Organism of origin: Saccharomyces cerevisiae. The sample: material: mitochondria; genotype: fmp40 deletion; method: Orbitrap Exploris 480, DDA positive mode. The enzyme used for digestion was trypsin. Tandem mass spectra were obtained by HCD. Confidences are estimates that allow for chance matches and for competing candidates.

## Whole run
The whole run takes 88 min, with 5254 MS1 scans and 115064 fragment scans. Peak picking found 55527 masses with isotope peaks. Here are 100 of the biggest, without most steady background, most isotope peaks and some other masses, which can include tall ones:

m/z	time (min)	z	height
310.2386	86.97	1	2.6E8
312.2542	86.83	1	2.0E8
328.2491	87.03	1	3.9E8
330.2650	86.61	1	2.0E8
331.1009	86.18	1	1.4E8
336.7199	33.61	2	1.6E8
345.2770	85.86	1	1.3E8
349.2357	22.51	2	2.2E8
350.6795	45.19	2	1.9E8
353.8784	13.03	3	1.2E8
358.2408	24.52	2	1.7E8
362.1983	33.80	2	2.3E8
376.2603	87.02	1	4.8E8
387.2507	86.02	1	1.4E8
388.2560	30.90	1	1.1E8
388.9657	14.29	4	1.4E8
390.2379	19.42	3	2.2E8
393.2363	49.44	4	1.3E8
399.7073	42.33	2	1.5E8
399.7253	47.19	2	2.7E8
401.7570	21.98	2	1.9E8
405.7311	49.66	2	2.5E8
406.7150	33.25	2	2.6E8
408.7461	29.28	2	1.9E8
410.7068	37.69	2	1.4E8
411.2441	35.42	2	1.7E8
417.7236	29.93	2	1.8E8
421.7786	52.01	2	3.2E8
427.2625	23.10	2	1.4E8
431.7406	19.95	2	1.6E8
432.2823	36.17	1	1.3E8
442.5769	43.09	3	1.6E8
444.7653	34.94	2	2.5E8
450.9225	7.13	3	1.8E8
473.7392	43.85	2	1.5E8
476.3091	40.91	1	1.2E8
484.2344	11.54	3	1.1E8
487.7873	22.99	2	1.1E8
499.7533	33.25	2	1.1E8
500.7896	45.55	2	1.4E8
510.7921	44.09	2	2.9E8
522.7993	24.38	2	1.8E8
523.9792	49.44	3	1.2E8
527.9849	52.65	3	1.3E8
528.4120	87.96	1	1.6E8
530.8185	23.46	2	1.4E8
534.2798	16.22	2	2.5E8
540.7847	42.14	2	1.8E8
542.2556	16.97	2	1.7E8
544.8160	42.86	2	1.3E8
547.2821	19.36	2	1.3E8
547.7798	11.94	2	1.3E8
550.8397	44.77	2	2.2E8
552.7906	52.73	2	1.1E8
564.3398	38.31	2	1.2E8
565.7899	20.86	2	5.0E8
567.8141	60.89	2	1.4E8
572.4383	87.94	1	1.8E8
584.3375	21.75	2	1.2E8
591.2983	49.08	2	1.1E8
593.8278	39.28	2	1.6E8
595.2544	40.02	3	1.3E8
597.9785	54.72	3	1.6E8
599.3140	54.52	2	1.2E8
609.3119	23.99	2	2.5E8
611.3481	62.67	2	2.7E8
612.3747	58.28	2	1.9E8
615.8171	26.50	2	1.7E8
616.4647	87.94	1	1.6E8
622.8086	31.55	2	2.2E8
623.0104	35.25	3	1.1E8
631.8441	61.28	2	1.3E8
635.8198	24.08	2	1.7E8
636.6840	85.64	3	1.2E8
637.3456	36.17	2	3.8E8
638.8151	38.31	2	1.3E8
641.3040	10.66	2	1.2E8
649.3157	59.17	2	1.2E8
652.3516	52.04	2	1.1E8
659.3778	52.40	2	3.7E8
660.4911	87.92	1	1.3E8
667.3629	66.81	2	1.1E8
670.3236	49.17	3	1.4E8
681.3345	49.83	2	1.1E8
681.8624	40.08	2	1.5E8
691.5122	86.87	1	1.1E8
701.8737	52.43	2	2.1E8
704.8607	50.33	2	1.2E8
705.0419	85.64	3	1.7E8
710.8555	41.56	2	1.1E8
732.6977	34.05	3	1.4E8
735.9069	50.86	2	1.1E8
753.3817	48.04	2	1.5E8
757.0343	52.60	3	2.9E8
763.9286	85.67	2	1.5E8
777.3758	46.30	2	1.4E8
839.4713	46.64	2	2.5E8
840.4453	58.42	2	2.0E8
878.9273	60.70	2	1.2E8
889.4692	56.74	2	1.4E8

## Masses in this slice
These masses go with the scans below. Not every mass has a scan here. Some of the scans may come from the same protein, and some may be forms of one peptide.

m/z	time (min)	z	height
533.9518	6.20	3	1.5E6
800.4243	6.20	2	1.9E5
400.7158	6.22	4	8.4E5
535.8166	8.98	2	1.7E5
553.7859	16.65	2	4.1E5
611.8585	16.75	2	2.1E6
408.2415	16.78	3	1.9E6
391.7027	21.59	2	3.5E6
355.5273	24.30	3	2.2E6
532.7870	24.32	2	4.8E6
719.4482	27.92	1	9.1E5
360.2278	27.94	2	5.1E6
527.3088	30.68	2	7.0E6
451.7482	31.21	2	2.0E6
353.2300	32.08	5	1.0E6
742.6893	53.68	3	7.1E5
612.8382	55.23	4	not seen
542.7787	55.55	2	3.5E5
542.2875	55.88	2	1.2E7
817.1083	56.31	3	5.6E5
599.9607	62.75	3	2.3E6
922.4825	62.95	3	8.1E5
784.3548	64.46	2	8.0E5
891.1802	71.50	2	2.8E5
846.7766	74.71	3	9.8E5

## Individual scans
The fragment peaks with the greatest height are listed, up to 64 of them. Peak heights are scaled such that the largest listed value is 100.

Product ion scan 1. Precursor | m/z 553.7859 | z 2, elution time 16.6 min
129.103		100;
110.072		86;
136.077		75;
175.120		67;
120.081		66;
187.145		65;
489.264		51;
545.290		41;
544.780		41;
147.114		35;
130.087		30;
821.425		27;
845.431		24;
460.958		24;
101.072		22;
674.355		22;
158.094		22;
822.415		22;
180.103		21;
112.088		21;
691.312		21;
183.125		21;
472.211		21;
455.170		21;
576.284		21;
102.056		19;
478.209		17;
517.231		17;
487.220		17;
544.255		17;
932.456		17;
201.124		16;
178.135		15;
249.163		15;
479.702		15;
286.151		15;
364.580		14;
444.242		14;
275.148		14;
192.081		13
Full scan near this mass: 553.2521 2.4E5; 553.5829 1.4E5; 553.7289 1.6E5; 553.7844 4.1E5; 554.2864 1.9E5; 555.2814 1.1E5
Candidate: ERFEEQLR (prob. 0.95)
Annotated peaks: imm. Q = 101.072 | a1 = 102.056 | imm. R-NH3 = 112.088 | imm. F = 120.081 | y1-NH3 = 158.094 | y1 = 175.120 | b2 = 286.151 | y7++ = 489.264 | b4-H2O = 544.255 | prec-H2O++ = 544.780 | y5 = 674.355 | b5 = 691.312 | y6 = 821.425 | b7 = 932.456

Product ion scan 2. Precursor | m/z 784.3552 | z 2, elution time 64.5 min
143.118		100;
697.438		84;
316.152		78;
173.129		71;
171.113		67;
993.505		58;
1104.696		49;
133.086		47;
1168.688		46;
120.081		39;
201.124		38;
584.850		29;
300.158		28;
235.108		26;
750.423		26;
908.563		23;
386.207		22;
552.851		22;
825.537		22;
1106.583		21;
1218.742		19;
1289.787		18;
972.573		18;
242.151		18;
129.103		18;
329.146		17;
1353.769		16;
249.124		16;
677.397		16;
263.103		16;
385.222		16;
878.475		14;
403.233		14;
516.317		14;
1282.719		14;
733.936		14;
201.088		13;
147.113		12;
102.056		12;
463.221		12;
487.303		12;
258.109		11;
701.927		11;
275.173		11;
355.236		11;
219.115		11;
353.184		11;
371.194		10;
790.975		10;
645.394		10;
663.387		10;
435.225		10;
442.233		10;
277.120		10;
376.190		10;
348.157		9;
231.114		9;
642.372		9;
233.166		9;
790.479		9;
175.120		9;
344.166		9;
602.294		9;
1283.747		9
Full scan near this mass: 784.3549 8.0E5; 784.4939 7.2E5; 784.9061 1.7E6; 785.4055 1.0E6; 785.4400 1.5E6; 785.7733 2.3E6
Candidate: unassigned

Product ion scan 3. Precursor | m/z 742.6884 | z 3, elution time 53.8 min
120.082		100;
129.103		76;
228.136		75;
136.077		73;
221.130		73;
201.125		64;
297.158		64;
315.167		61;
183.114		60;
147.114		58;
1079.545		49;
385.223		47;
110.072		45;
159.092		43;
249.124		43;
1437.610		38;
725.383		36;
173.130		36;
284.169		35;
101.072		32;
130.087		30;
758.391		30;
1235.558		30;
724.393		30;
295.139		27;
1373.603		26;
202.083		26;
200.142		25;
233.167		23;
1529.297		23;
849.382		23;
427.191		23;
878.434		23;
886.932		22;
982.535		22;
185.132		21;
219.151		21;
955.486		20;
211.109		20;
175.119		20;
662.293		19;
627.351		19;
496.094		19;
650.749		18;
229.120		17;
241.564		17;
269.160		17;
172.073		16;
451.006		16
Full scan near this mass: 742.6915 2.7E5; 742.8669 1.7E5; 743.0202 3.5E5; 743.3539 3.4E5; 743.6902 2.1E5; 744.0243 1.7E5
Candidate: INSITFLDSSENM(ox)MEITHK (prob. 0.95)
Annotated peaks: imm. H = 110.072 | imm. F = 120.082 | y1-H2O = 129.103 | y1-NH3 = 130.087 | y1 = 147.114 | a2 = 200.142 | b2-NH3 = 211.109 | b2 = 228.136 | y2 = 284.169 | b3-H2O = 297.158 | b3 = 315.167 | y3 = 385.223 | y5 = 627.351 | y6 = 758.391 | y14++ = 849.382 | y10 = 1235.558 | y12-CH4SO = 1373.603 | y12 = 1437.610

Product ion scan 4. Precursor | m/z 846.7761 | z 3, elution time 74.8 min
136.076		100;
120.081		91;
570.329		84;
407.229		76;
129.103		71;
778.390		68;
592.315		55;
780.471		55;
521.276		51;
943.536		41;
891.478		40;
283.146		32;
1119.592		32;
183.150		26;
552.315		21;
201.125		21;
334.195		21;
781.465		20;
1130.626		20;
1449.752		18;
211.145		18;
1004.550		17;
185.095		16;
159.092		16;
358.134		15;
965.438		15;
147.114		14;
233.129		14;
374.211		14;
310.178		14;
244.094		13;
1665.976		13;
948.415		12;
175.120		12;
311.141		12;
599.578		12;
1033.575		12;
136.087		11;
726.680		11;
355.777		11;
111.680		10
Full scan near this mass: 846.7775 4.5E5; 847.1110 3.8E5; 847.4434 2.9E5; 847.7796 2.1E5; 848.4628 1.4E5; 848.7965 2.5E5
Candidate: SGKPSIPIYFSNQDLLWANPYK (prob. 0.99)
Annotated peaks: imm. F = 120.081 | y1-H2O = 129.103 | imm. Y = 136.076 | y1 = 147.114 | imm. W = 159.092 | internal IP-CO = 183.150 | internal PS = 185.095 | internal SI = 201.125 | internal IP = 211.145 | internal QD = 244.094 | internal YF-CO = 283.146 | y2 = 310.178 | internal YF = 311.141 | b7++ = 334.195 | internal PIY = 374.211 | y3 = 407.229 | y4 = 521.276 | b6-H2O = 552.315 | b6 = 570.329 | y5 = 592.315 | y6 = 778.390 | b8 = 780.471 | y7 = 891.478 | b9 = 943.536 | y8 = 1004.550 | y9 = 1119.592

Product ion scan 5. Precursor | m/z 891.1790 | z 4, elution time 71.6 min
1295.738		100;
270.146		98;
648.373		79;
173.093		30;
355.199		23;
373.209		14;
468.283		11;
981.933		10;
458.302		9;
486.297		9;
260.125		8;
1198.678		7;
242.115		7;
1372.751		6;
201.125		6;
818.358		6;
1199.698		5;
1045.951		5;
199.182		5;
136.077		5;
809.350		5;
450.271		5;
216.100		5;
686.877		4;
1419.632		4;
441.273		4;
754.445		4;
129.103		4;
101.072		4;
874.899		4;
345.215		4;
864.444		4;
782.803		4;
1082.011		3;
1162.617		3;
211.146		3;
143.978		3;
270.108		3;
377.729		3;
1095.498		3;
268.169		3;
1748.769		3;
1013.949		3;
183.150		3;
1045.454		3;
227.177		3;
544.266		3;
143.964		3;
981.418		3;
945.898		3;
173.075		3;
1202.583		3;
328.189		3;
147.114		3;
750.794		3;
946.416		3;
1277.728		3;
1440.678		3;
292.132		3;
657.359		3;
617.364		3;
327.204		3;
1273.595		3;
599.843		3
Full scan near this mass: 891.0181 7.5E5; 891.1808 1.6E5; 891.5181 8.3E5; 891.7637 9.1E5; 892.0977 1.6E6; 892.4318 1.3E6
Candidate: unidentified
Several fragments fit a peptide of similar m/z: TASLLPPNSGILGQLTAK, charge 2, m/z 891.02; its peaks: y1 = 147.114 | b2 = 173.093 | b3 = 260.125 | b4 = 373.209 | y6 = 617.364 | y12 = 1198.678 | y13 = 1295.738

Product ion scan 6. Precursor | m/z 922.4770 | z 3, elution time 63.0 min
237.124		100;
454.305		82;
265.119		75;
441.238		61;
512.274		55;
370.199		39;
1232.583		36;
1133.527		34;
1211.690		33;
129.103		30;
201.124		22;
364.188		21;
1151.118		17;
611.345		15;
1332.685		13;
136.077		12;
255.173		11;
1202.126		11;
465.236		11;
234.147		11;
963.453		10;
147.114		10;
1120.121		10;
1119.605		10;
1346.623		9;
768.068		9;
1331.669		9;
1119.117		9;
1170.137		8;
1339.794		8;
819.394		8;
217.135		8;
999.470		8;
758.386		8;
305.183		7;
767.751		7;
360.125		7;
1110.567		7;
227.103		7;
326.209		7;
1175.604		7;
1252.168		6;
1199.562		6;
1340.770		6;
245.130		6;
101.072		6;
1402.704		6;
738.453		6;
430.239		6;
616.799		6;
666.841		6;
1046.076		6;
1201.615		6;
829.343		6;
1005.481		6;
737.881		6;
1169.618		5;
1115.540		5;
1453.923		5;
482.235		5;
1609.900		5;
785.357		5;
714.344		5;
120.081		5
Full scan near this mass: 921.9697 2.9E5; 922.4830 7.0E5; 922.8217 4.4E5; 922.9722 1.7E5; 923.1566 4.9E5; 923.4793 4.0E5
Candidate: TYVTPDM(ox)VNFELKPYVNANVPPLK (prob. 0.90)
Annotated peaks: imm. F = 120.081 | y1-H2O = 129.103 | imm. Y = 136.077 | y1 = 147.114 | internal VT = 201.124 | a2 = 237.124 | b2 = 265.119 | internal PDM(ox) = 360.125 | b3 = 364.188 | y4 = 454.305 | b4 = 465.236 | y7 = 738.453 | b17-H2O++ = 1005.481 | y20++ = 1151.118 | y21++ = 1201.615 | y21++ M+1 = 1202.126 | y11 = 1211.690 | y23++ = 1332.685 | y12 = 1339.794

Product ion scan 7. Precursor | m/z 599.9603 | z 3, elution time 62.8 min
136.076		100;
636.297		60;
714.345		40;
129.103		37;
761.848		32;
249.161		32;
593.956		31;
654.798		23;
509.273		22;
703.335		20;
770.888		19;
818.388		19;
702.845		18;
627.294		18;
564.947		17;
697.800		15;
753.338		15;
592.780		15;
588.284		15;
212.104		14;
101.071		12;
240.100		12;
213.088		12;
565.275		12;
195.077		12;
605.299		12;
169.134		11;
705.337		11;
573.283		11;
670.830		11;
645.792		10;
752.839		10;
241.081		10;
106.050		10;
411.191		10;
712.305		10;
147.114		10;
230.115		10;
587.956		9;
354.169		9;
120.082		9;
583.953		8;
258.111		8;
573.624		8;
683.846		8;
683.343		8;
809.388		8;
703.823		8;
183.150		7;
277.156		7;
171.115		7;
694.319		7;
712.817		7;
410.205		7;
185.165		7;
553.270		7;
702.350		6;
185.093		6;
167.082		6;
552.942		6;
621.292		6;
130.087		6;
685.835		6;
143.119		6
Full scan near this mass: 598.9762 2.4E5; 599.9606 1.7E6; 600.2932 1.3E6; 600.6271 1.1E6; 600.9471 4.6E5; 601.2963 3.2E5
Candidate: no peptide assigned

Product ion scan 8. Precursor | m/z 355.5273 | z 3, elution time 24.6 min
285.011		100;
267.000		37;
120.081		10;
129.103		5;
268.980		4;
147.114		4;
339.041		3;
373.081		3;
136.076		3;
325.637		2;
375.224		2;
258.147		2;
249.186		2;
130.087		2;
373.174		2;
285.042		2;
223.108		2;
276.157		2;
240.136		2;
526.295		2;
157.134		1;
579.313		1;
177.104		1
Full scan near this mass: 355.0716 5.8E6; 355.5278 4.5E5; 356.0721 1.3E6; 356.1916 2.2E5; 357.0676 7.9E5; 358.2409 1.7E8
Candidate: KDELGFVEK (prob. 0.90)
Annotated peaks: imm. F = 120.081 | y1-H2O = 129.103 | y1-NH3 = 130.087 | y1 = 147.114 | y2-H2O = 258.147 | y2 = 276.157 | b3 = 373.174 | y3 = 375.224 | y5 = 579.313

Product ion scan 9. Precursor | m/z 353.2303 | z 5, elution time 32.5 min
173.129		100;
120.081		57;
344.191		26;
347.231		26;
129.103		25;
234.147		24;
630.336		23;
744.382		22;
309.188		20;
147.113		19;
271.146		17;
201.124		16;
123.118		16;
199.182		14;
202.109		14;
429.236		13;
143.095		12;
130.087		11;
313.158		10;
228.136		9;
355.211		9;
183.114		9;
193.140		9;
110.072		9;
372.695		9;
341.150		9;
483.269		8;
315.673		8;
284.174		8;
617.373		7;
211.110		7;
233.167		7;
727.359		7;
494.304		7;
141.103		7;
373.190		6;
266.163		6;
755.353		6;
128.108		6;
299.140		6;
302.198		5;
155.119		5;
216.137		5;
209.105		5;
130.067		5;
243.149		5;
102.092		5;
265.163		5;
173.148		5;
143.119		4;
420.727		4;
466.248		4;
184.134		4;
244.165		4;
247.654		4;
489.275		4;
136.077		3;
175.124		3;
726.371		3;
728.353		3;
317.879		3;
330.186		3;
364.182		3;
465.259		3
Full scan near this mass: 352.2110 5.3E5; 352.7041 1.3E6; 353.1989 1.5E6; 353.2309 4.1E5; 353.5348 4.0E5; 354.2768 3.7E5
Candidate: none found

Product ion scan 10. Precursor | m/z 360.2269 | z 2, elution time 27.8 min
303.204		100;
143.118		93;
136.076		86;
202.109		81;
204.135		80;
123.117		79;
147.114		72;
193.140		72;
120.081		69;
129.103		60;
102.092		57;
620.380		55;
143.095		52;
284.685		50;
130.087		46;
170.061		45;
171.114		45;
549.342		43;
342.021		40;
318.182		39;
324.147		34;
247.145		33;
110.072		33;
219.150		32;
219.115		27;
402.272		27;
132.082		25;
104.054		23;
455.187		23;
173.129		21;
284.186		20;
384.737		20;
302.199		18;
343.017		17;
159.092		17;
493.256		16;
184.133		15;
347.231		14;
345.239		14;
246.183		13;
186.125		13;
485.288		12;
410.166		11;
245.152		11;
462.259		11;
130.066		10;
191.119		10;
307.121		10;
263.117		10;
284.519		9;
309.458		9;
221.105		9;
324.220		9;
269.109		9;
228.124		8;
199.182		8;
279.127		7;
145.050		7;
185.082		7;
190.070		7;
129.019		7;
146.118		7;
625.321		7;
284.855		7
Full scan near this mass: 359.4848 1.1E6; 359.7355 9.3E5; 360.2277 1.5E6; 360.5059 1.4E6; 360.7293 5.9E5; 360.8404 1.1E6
Candidate: VAFVVGK (prob. 0.99)
Annotated peaks: imm. F = 120.081 | y1-H2O = 129.103 | y1-NH3 = 130.087 | a2 = 143.118 | y1 = 147.114 | b2 = 171.114 | y2-H2O = 186.125 | y2 = 204.135 | y3 = 303.204 | b3 = 318.182 | y4 = 402.272 | y5 = 549.342 | y6 = 620.380
Probably mixed in: WHMYDTVK, charge 3, m/z 360.51; its peaks: y2 = 246.183 | b2 = 324.147 | y3 = 347.231 | b3 = 455.187 | y4 = 462.259 | y5 = 625.321

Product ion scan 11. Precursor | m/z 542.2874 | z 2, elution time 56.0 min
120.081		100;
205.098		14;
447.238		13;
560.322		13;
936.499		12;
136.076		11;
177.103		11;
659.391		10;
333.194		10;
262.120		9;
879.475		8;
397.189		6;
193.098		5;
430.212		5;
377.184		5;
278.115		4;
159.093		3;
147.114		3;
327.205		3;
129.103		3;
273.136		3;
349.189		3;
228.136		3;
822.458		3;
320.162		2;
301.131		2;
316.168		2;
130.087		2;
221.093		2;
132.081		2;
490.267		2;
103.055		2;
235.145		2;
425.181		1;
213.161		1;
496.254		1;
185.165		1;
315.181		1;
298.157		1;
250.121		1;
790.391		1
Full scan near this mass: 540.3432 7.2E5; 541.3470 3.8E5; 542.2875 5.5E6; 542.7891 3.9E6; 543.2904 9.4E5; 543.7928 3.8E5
Candidate: FGGYVINWK (prob. 0.99)
Annotated peaks: imm. F = 120.081 | y1-H2O = 129.103 | y1-NH3 = 130.087 | imm. Y = 136.076 | y1 = 147.114 | imm. W = 159.093 | a2 = 177.103 | internal VI-CO = 185.165 | internal GY-CO = 193.098 | b2 = 205.098 | internal VI = 213.161 | internal GY = 221.093 | internal IN = 228.136 | b3 = 262.120 | internal NW-CO = 273.136 | internal GGY = 278.115 | internal NW = 301.131 | y2-H2O = 315.181 | y2-NH3 = 316.168 | internal GYV = 320.162 | internal VIN = 327.205 | y2 = 333.194 | internal GGYV = 377.184 | a4 = 397.189 | b4 = 425.181 | y3-NH3 = 430.212 | y3 = 447.238 | internal YVIN = 490.267 | y4 = 560.322 | y5 = 659.391 | y6 = 822.458 | y7 = 879.475 | y8 = 936.499

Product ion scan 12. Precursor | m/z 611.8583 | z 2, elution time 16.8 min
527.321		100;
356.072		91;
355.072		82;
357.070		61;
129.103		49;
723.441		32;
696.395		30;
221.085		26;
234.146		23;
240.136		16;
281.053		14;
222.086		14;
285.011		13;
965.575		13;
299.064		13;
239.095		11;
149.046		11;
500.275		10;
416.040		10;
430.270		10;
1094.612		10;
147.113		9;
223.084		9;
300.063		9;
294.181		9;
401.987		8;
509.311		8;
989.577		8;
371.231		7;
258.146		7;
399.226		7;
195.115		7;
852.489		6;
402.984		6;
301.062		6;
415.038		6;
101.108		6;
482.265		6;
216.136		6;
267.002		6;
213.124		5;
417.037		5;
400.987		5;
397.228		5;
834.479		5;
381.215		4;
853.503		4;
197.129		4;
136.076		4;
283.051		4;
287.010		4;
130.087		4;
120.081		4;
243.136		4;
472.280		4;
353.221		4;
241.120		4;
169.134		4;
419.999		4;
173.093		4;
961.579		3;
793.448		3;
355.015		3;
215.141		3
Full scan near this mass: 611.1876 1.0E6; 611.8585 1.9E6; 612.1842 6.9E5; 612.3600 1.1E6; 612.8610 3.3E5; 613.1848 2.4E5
Candidate: KELEPVPPVSK (prob. 0.99)
Annotated peaks: a1 = 101.108 | y1-H2O = 129.103 | y1-NH3 = 130.087 | y1 = 147.113 | y2-H2O = 216.136 | y2 = 234.146 | b2-H2O = 240.136 | b2-NH3 = 241.120 | b2 = 258.146 | internal PVP = 294.181 | b3-H2O = 353.221 | b3 = 371.231 | internal PPVS = 381.215 | b7++ = 397.228 | y4 = 430.270 | a4 = 472.280 | b4-H2O = 482.265 | b4 = 500.275 | y5-H2O = 509.311 | y5 = 527.321 | b6 = 696.395 | y7 = 723.441 | b7 = 793.448 | y8-H2O = 834.479 | y8 = 852.489 | a9 = 961.579 | y9 = 965.575 | b9 = 989.577 | y10 = 1094.612

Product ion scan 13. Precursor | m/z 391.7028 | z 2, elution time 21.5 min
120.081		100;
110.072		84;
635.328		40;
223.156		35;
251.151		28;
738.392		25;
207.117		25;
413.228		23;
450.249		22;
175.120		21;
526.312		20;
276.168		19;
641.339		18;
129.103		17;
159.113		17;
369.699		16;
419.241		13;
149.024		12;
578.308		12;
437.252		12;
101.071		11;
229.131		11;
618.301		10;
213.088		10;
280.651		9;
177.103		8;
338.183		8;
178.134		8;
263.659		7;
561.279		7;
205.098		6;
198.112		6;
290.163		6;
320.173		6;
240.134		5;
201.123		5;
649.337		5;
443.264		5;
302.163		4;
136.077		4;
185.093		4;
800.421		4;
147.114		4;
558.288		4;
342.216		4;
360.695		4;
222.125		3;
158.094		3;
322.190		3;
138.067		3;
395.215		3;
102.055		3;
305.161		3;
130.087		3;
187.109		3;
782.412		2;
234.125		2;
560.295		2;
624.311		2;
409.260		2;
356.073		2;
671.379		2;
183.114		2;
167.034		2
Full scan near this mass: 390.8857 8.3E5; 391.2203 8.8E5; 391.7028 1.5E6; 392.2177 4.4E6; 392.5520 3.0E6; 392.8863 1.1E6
Candidate: FGQGAFR (prob. 0.99)
Annotated peaks: imm. Q = 101.071 | imm. F = 120.081 | y1-NH3 = 158.094 | y1 = 175.120 | a2 = 177.103 | b2 = 205.098 | a3 = 305.161 | y2 = 322.190 | y4 = 450.249 | y5-NH3 = 561.279 | y5 = 578.308 | y6-NH3 = 618.301 | y6 = 635.328
Probably mixed in: HISVPDLHTR, charge 3, m/z 392.22; its peaks: b2 = 251.151 | y2 = 276.168 | b3 = 338.183 | y3 = 413.228 | b4 = 437.252 | y4 = 526.312 | y5 = 641.339 | b6 = 649.337 | y6 = 738.392

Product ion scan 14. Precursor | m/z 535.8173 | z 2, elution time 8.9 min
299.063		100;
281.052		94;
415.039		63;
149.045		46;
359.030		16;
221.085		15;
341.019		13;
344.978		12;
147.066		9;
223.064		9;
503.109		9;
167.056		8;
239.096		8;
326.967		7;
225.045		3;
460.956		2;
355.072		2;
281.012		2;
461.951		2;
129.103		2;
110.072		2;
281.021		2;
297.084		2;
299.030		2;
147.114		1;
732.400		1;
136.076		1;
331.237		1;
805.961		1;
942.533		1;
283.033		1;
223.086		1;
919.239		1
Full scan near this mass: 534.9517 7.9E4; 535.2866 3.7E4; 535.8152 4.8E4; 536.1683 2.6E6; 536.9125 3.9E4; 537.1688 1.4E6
Candidate: KPIAGASDALK (prob. 0.90)
Annotated peaks: y1-H2O = 129.103 | y1 = 147.114 | y3 = 331.237 | y8 = 732.400 | y10 = 942.533

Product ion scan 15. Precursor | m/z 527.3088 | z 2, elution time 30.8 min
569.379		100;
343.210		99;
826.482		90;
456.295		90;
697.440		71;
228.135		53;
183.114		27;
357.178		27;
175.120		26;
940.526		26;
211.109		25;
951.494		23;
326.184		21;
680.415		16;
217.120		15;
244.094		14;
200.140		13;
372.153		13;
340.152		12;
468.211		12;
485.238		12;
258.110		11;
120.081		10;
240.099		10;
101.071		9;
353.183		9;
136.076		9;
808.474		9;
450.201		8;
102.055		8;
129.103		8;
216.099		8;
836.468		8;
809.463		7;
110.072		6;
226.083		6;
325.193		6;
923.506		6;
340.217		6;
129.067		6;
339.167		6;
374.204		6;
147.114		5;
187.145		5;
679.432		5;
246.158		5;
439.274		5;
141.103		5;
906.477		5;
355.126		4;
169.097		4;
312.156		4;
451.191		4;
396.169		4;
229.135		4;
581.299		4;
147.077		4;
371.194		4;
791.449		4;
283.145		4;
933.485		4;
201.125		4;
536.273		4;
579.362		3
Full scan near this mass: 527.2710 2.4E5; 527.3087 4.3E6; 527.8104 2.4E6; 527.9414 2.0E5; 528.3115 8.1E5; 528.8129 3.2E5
Candidate: LNEQILPAR (prob. 0.99)
Annotated peaks: imm. Q = 101.071 | imm. E = 102.055 | internal PA-CO = 141.103 | internal PA = 169.097 | y1 = 175.120 | a2 = 200.140 | b2-NH3 = 211.109 | internal NE-CO = 216.099 | internal NE-H2O = 226.083 | b2 = 228.135 | internal EQ-H2O = 240.099 | internal NE = 244.094 | y2 = 246.158 | internal EQ = 258.110 | y3-NH3 = 326.184 | b3-H2O = 339.167 | b3-NH3 = 340.152 | y3 = 343.210 | internal EQI-H2O = 353.183 | b3 = 357.178 | internal EQI = 371.194 | internal NEQ = 372.153 | y4 = 456.295 | b4-NH3 = 468.211 | b4 = 485.238 | y5 = 569.379 | b5-NH3 = 581.299 | y6-NH3 = 680.415 | y6 = 697.440 | y7-H2O = 808.474 | y7-NH3 = 809.463 | y7 = 826.482 | y8-NH3 = 923.506 | y8 = 940.526

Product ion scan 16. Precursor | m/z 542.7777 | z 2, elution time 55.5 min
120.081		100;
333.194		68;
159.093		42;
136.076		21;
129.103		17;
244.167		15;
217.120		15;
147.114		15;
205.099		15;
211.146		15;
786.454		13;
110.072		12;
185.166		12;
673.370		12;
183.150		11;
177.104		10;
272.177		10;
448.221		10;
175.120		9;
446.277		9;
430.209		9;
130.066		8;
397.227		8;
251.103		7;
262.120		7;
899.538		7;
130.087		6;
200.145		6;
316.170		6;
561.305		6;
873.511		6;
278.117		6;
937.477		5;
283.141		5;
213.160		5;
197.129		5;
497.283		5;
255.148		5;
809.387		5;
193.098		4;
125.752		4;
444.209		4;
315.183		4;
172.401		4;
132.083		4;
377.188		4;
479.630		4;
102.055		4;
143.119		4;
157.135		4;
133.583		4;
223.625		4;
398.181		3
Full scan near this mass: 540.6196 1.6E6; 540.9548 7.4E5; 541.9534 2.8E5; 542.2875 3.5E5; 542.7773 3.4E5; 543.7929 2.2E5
Compared with scan 11, this peptide measures about 0.98 Da heavier. The peaks in common include scan 11's b2, b3, y1 and y2. Shifted by that mass: scan 11's y3 to 448.221, y4 to 561.305, y8 to 937.477.
Candidate: FGGYVIN(deam)WK (prob. 0.99)
Annotated peaks: imm. F = 120.081 | y1-H2O = 129.103 | y1-NH3 = 130.087 | imm. Y = 136.076 | y1 = 147.114 | imm. W = 159.093 | a2 = 177.104 | internal VI-CO = 185.166 | b2 = 205.099 | internal VI = 213.160 | b3 = 262.120 | internal GGY = 278.117 | y2-H2O = 315.183 | y2-NH3 = 316.170 | y2 = 333.194 | y3-H2O = 430.209 | y3 = 448.221 | y4 = 561.305 | y8 = 937.477

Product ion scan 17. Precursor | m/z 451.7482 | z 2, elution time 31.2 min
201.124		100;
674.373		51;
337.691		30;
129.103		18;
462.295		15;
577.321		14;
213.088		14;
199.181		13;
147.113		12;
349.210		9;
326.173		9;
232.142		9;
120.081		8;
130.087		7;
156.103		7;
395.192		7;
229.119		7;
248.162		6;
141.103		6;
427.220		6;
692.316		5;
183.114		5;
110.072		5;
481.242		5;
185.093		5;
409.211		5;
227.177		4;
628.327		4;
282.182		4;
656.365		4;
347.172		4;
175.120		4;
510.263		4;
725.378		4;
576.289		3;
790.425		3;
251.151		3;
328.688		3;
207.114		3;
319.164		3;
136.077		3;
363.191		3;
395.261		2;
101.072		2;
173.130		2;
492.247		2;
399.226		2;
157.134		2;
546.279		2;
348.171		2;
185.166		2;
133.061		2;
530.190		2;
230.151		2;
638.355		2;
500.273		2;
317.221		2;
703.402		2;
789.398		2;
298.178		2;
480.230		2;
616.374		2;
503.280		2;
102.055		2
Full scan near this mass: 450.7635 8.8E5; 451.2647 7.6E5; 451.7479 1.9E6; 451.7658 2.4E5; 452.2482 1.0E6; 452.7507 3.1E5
Candidate: DIPDLTTK (prob. 0.99)
Annotated peaks: y1-H2O = 129.103 | y1-NH3 = 130.087 | y1 = 147.113 | internal PD-CO = 185.093 | a2 = 201.124 | internal PD = 213.088 | b2 = 229.119 | y2-H2O = 230.151 | y2 = 248.162 | a3 = 298.178 | b3 = 326.173 | y6-H2O++ = 328.688 | y6++ = 337.691 | y3 = 349.210 | internal PDLT = 427.220 | y4 = 462.295 | y5 = 577.321 | y6-H2O = 656.365 | y6 = 674.373

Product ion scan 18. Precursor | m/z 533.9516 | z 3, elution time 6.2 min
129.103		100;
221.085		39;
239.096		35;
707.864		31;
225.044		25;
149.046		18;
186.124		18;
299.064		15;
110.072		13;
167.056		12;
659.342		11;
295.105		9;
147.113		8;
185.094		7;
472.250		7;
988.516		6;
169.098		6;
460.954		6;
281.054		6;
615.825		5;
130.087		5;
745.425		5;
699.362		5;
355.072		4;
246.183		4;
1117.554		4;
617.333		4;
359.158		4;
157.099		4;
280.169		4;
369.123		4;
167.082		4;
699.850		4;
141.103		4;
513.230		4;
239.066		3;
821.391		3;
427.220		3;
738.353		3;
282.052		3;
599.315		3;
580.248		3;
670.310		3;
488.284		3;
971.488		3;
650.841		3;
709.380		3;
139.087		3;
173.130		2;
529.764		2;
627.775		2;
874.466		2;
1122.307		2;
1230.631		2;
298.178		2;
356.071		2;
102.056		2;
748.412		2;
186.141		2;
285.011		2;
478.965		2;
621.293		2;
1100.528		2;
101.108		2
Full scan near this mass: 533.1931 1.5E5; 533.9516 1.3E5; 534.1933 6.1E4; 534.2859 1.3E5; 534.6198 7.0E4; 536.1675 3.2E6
Candidate: GKPSLENEKENQVK (prob. 0.99)
Annotated peaks: imm. K = 101.108 | imm. E = 102.056 | y1-H2O = 129.103 | y1-NH3 = 130.087 | y1 = 147.113 | b2-NH3 = 169.098 | b2 = 186.124 | y2 = 246.183 | internal PSL-H2O = 280.169 | internal PSL = 298.178 | internal PSLE = 427.220 | y12+++ = 472.250 | y4 = 488.284 | y5-H2O = 599.315 | y10++ = 615.825 | y5 = 617.333 | y11++ = 659.342 | internal PSLENE = 670.310 | y12-NH3++ = 699.362 | y12++ = 707.864 | y6 = 745.425 | y7 = 874.466 | y8-NH3 = 971.488 | y8 = 988.516 | y9-NH3 = 1100.528 | y9 = 1117.554 | y10 = 1230.631

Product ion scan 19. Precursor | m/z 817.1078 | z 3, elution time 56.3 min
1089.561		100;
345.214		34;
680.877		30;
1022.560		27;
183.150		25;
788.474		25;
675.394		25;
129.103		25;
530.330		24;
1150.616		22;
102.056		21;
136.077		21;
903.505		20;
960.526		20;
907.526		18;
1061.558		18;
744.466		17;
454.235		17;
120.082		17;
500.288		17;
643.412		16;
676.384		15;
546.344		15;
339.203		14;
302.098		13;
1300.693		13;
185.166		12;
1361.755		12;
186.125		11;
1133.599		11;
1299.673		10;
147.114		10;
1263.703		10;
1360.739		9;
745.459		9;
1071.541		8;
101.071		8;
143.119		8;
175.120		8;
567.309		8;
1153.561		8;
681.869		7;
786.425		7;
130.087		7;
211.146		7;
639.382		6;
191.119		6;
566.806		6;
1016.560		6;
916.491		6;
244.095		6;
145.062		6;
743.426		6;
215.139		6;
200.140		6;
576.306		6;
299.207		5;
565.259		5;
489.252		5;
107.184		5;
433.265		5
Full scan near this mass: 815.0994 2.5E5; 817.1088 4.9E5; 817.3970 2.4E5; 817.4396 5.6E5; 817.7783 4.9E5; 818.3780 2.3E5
Candidate: RLYLELN(deam)GEPLQDYTLGKPTK (prob. 0.99)
Annotated peaks: imm. Q = 101.071 | imm. E = 102.056 | y1-H2O = 129.103 | y1-NH3 = 130.087 | imm. Y = 136.077 | y1 = 147.114 | internal PL-CO = 183.150 | internal GK = 186.125 | internal PL = 211.146 | internal TL = 215.139 | internal QD = 244.095 | internal LGK = 299.207 | internal N(deam)GE = 302.098 | internal PLQ = 339.203 | y3 = 345.214 | b3 = 433.265 | internal PLQD = 454.235 | y5 = 530.330 | b4 = 546.344 | y10-H2O++ = 566.806 | y10-NH3++ = 567.309 | y6 = 643.412 | b5 = 675.394 | y12++ = 680.877 | y7 = 744.466 | b6 = 788.474 | b7 = 903.505 | y8 = 907.526 | b8 = 960.526 | y9 = 1022.560 | b9-H2O = 1071.541 | b9 = 1089.561 | y10-NH3 = 1133.599 | y10 = 1150.616 | y11 = 1263.703 | b11 = 1299.673 | y12 = 1360.739

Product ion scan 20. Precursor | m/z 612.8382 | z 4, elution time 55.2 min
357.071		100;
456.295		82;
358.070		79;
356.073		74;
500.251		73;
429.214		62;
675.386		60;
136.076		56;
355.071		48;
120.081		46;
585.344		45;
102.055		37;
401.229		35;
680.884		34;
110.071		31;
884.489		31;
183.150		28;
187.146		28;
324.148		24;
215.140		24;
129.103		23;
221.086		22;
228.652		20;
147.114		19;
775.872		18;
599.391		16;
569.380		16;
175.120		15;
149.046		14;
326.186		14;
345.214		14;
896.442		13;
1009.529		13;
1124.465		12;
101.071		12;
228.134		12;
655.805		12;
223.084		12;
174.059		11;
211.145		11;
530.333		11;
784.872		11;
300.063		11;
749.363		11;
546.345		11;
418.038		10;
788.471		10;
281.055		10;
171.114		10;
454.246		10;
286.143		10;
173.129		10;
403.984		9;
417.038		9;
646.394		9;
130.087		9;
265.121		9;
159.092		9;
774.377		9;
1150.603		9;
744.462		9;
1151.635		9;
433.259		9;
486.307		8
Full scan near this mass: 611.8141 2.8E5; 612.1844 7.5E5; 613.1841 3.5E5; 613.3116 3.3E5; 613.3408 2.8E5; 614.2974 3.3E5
Compared with scan 19, the neutral mass is about 0.98 Da lighter. Shared peaks include scan 19's b5, b6, y1, y3, y5, y7, y10 and y12++.
Candidate: RLYLELNGEPLQDYTLGKPTK (prob. 0.99)
Annotated peaks: imm. Q = 101.071 | imm. E = 102.055 | y1-H2O = 129.103 | y1-NH3 = 130.087 | imm. Y = 136.076 | y1 = 147.114 | y6+++ = 215.140 | y3 = 345.214 | b3 = 433.259 | y12+++ = 454.246 | y5 = 530.333 | b4 = 546.345 | b5 = 675.386 | y12++ = 680.884 | y7 = 744.462 | b6 = 788.471 | b7-H2O = 884.489 | y10 = 1150.603 | b20++ = 1151.635

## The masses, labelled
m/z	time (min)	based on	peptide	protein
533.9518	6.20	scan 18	GKPSLENEKENQVK	OMS1
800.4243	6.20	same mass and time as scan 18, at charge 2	GKPSLENEKENQVK	OMS1
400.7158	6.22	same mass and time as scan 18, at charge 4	GKPSLENEKENQVK	OMS1
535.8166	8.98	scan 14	KPIAGASDALK	YKR070W
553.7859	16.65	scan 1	ERFEEQLR	OMS1
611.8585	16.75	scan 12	KELEPVPPVSK	OMS1
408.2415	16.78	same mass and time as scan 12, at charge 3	KELEPVPPVSK	OMS1
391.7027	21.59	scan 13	FGQGAFR	YKR070W
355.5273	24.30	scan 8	KDELGFVEK	OMS1
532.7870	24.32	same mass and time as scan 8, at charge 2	KDELGFVEK	OMS1
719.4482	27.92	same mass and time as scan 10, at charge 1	VAFVVGK	OMS1
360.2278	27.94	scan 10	VAFVVGK	OMS1
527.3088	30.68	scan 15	LNEQILPAR	OMS1
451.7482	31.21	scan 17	DIPDLTTK	YKR070W
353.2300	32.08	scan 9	no label	-
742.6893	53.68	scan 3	INSITFLDSSENM(ox)MEITHK	OMS1
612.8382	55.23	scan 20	RLYLELNGEPLQDYTLGKPTK	YKR070W
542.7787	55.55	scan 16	FGGYVIN(deam)WK	MRPL27
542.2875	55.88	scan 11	FGGYVINWK	MRPL27
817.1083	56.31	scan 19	RLYLELN(deam)GEPLQDYTLGKPTK	YKR070W
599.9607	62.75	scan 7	no label	-
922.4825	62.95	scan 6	TYVTPDM(ox)VNFELKPYVNANVPPLK	MRPL27
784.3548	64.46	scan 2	no label	-
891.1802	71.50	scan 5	no label	-
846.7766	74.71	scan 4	SGKPSIPIYFSNQDLLWANPYK	YKR070W

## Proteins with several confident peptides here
- Scans 1, 3, 8, 10, 12, 15 and 18: 7 peptides of Methyltransferase OMS1, mitochondrial (OMS1, Q06668). These scans cover residues 77-84, 196-204, 264-282, 294-300, 311-324, 429-437 and 460-470 of its 471 residues.
- Scans 4, 13, 14, 17, 19 and 20: 5 peptides of Mitochondrial hydrolase YKR070W (YKR070W, P36151). These scans cover residues 29-39, 146-153, 193-214, 218-224 and 229-249 of its 352 residues.
- Scans 6, 11 and 16: 2 peptides of Large ribosomal subunit protein mL41 (MRPL27, P36526). These scans cover residues 67-75 and 79-102 of its 146 residues.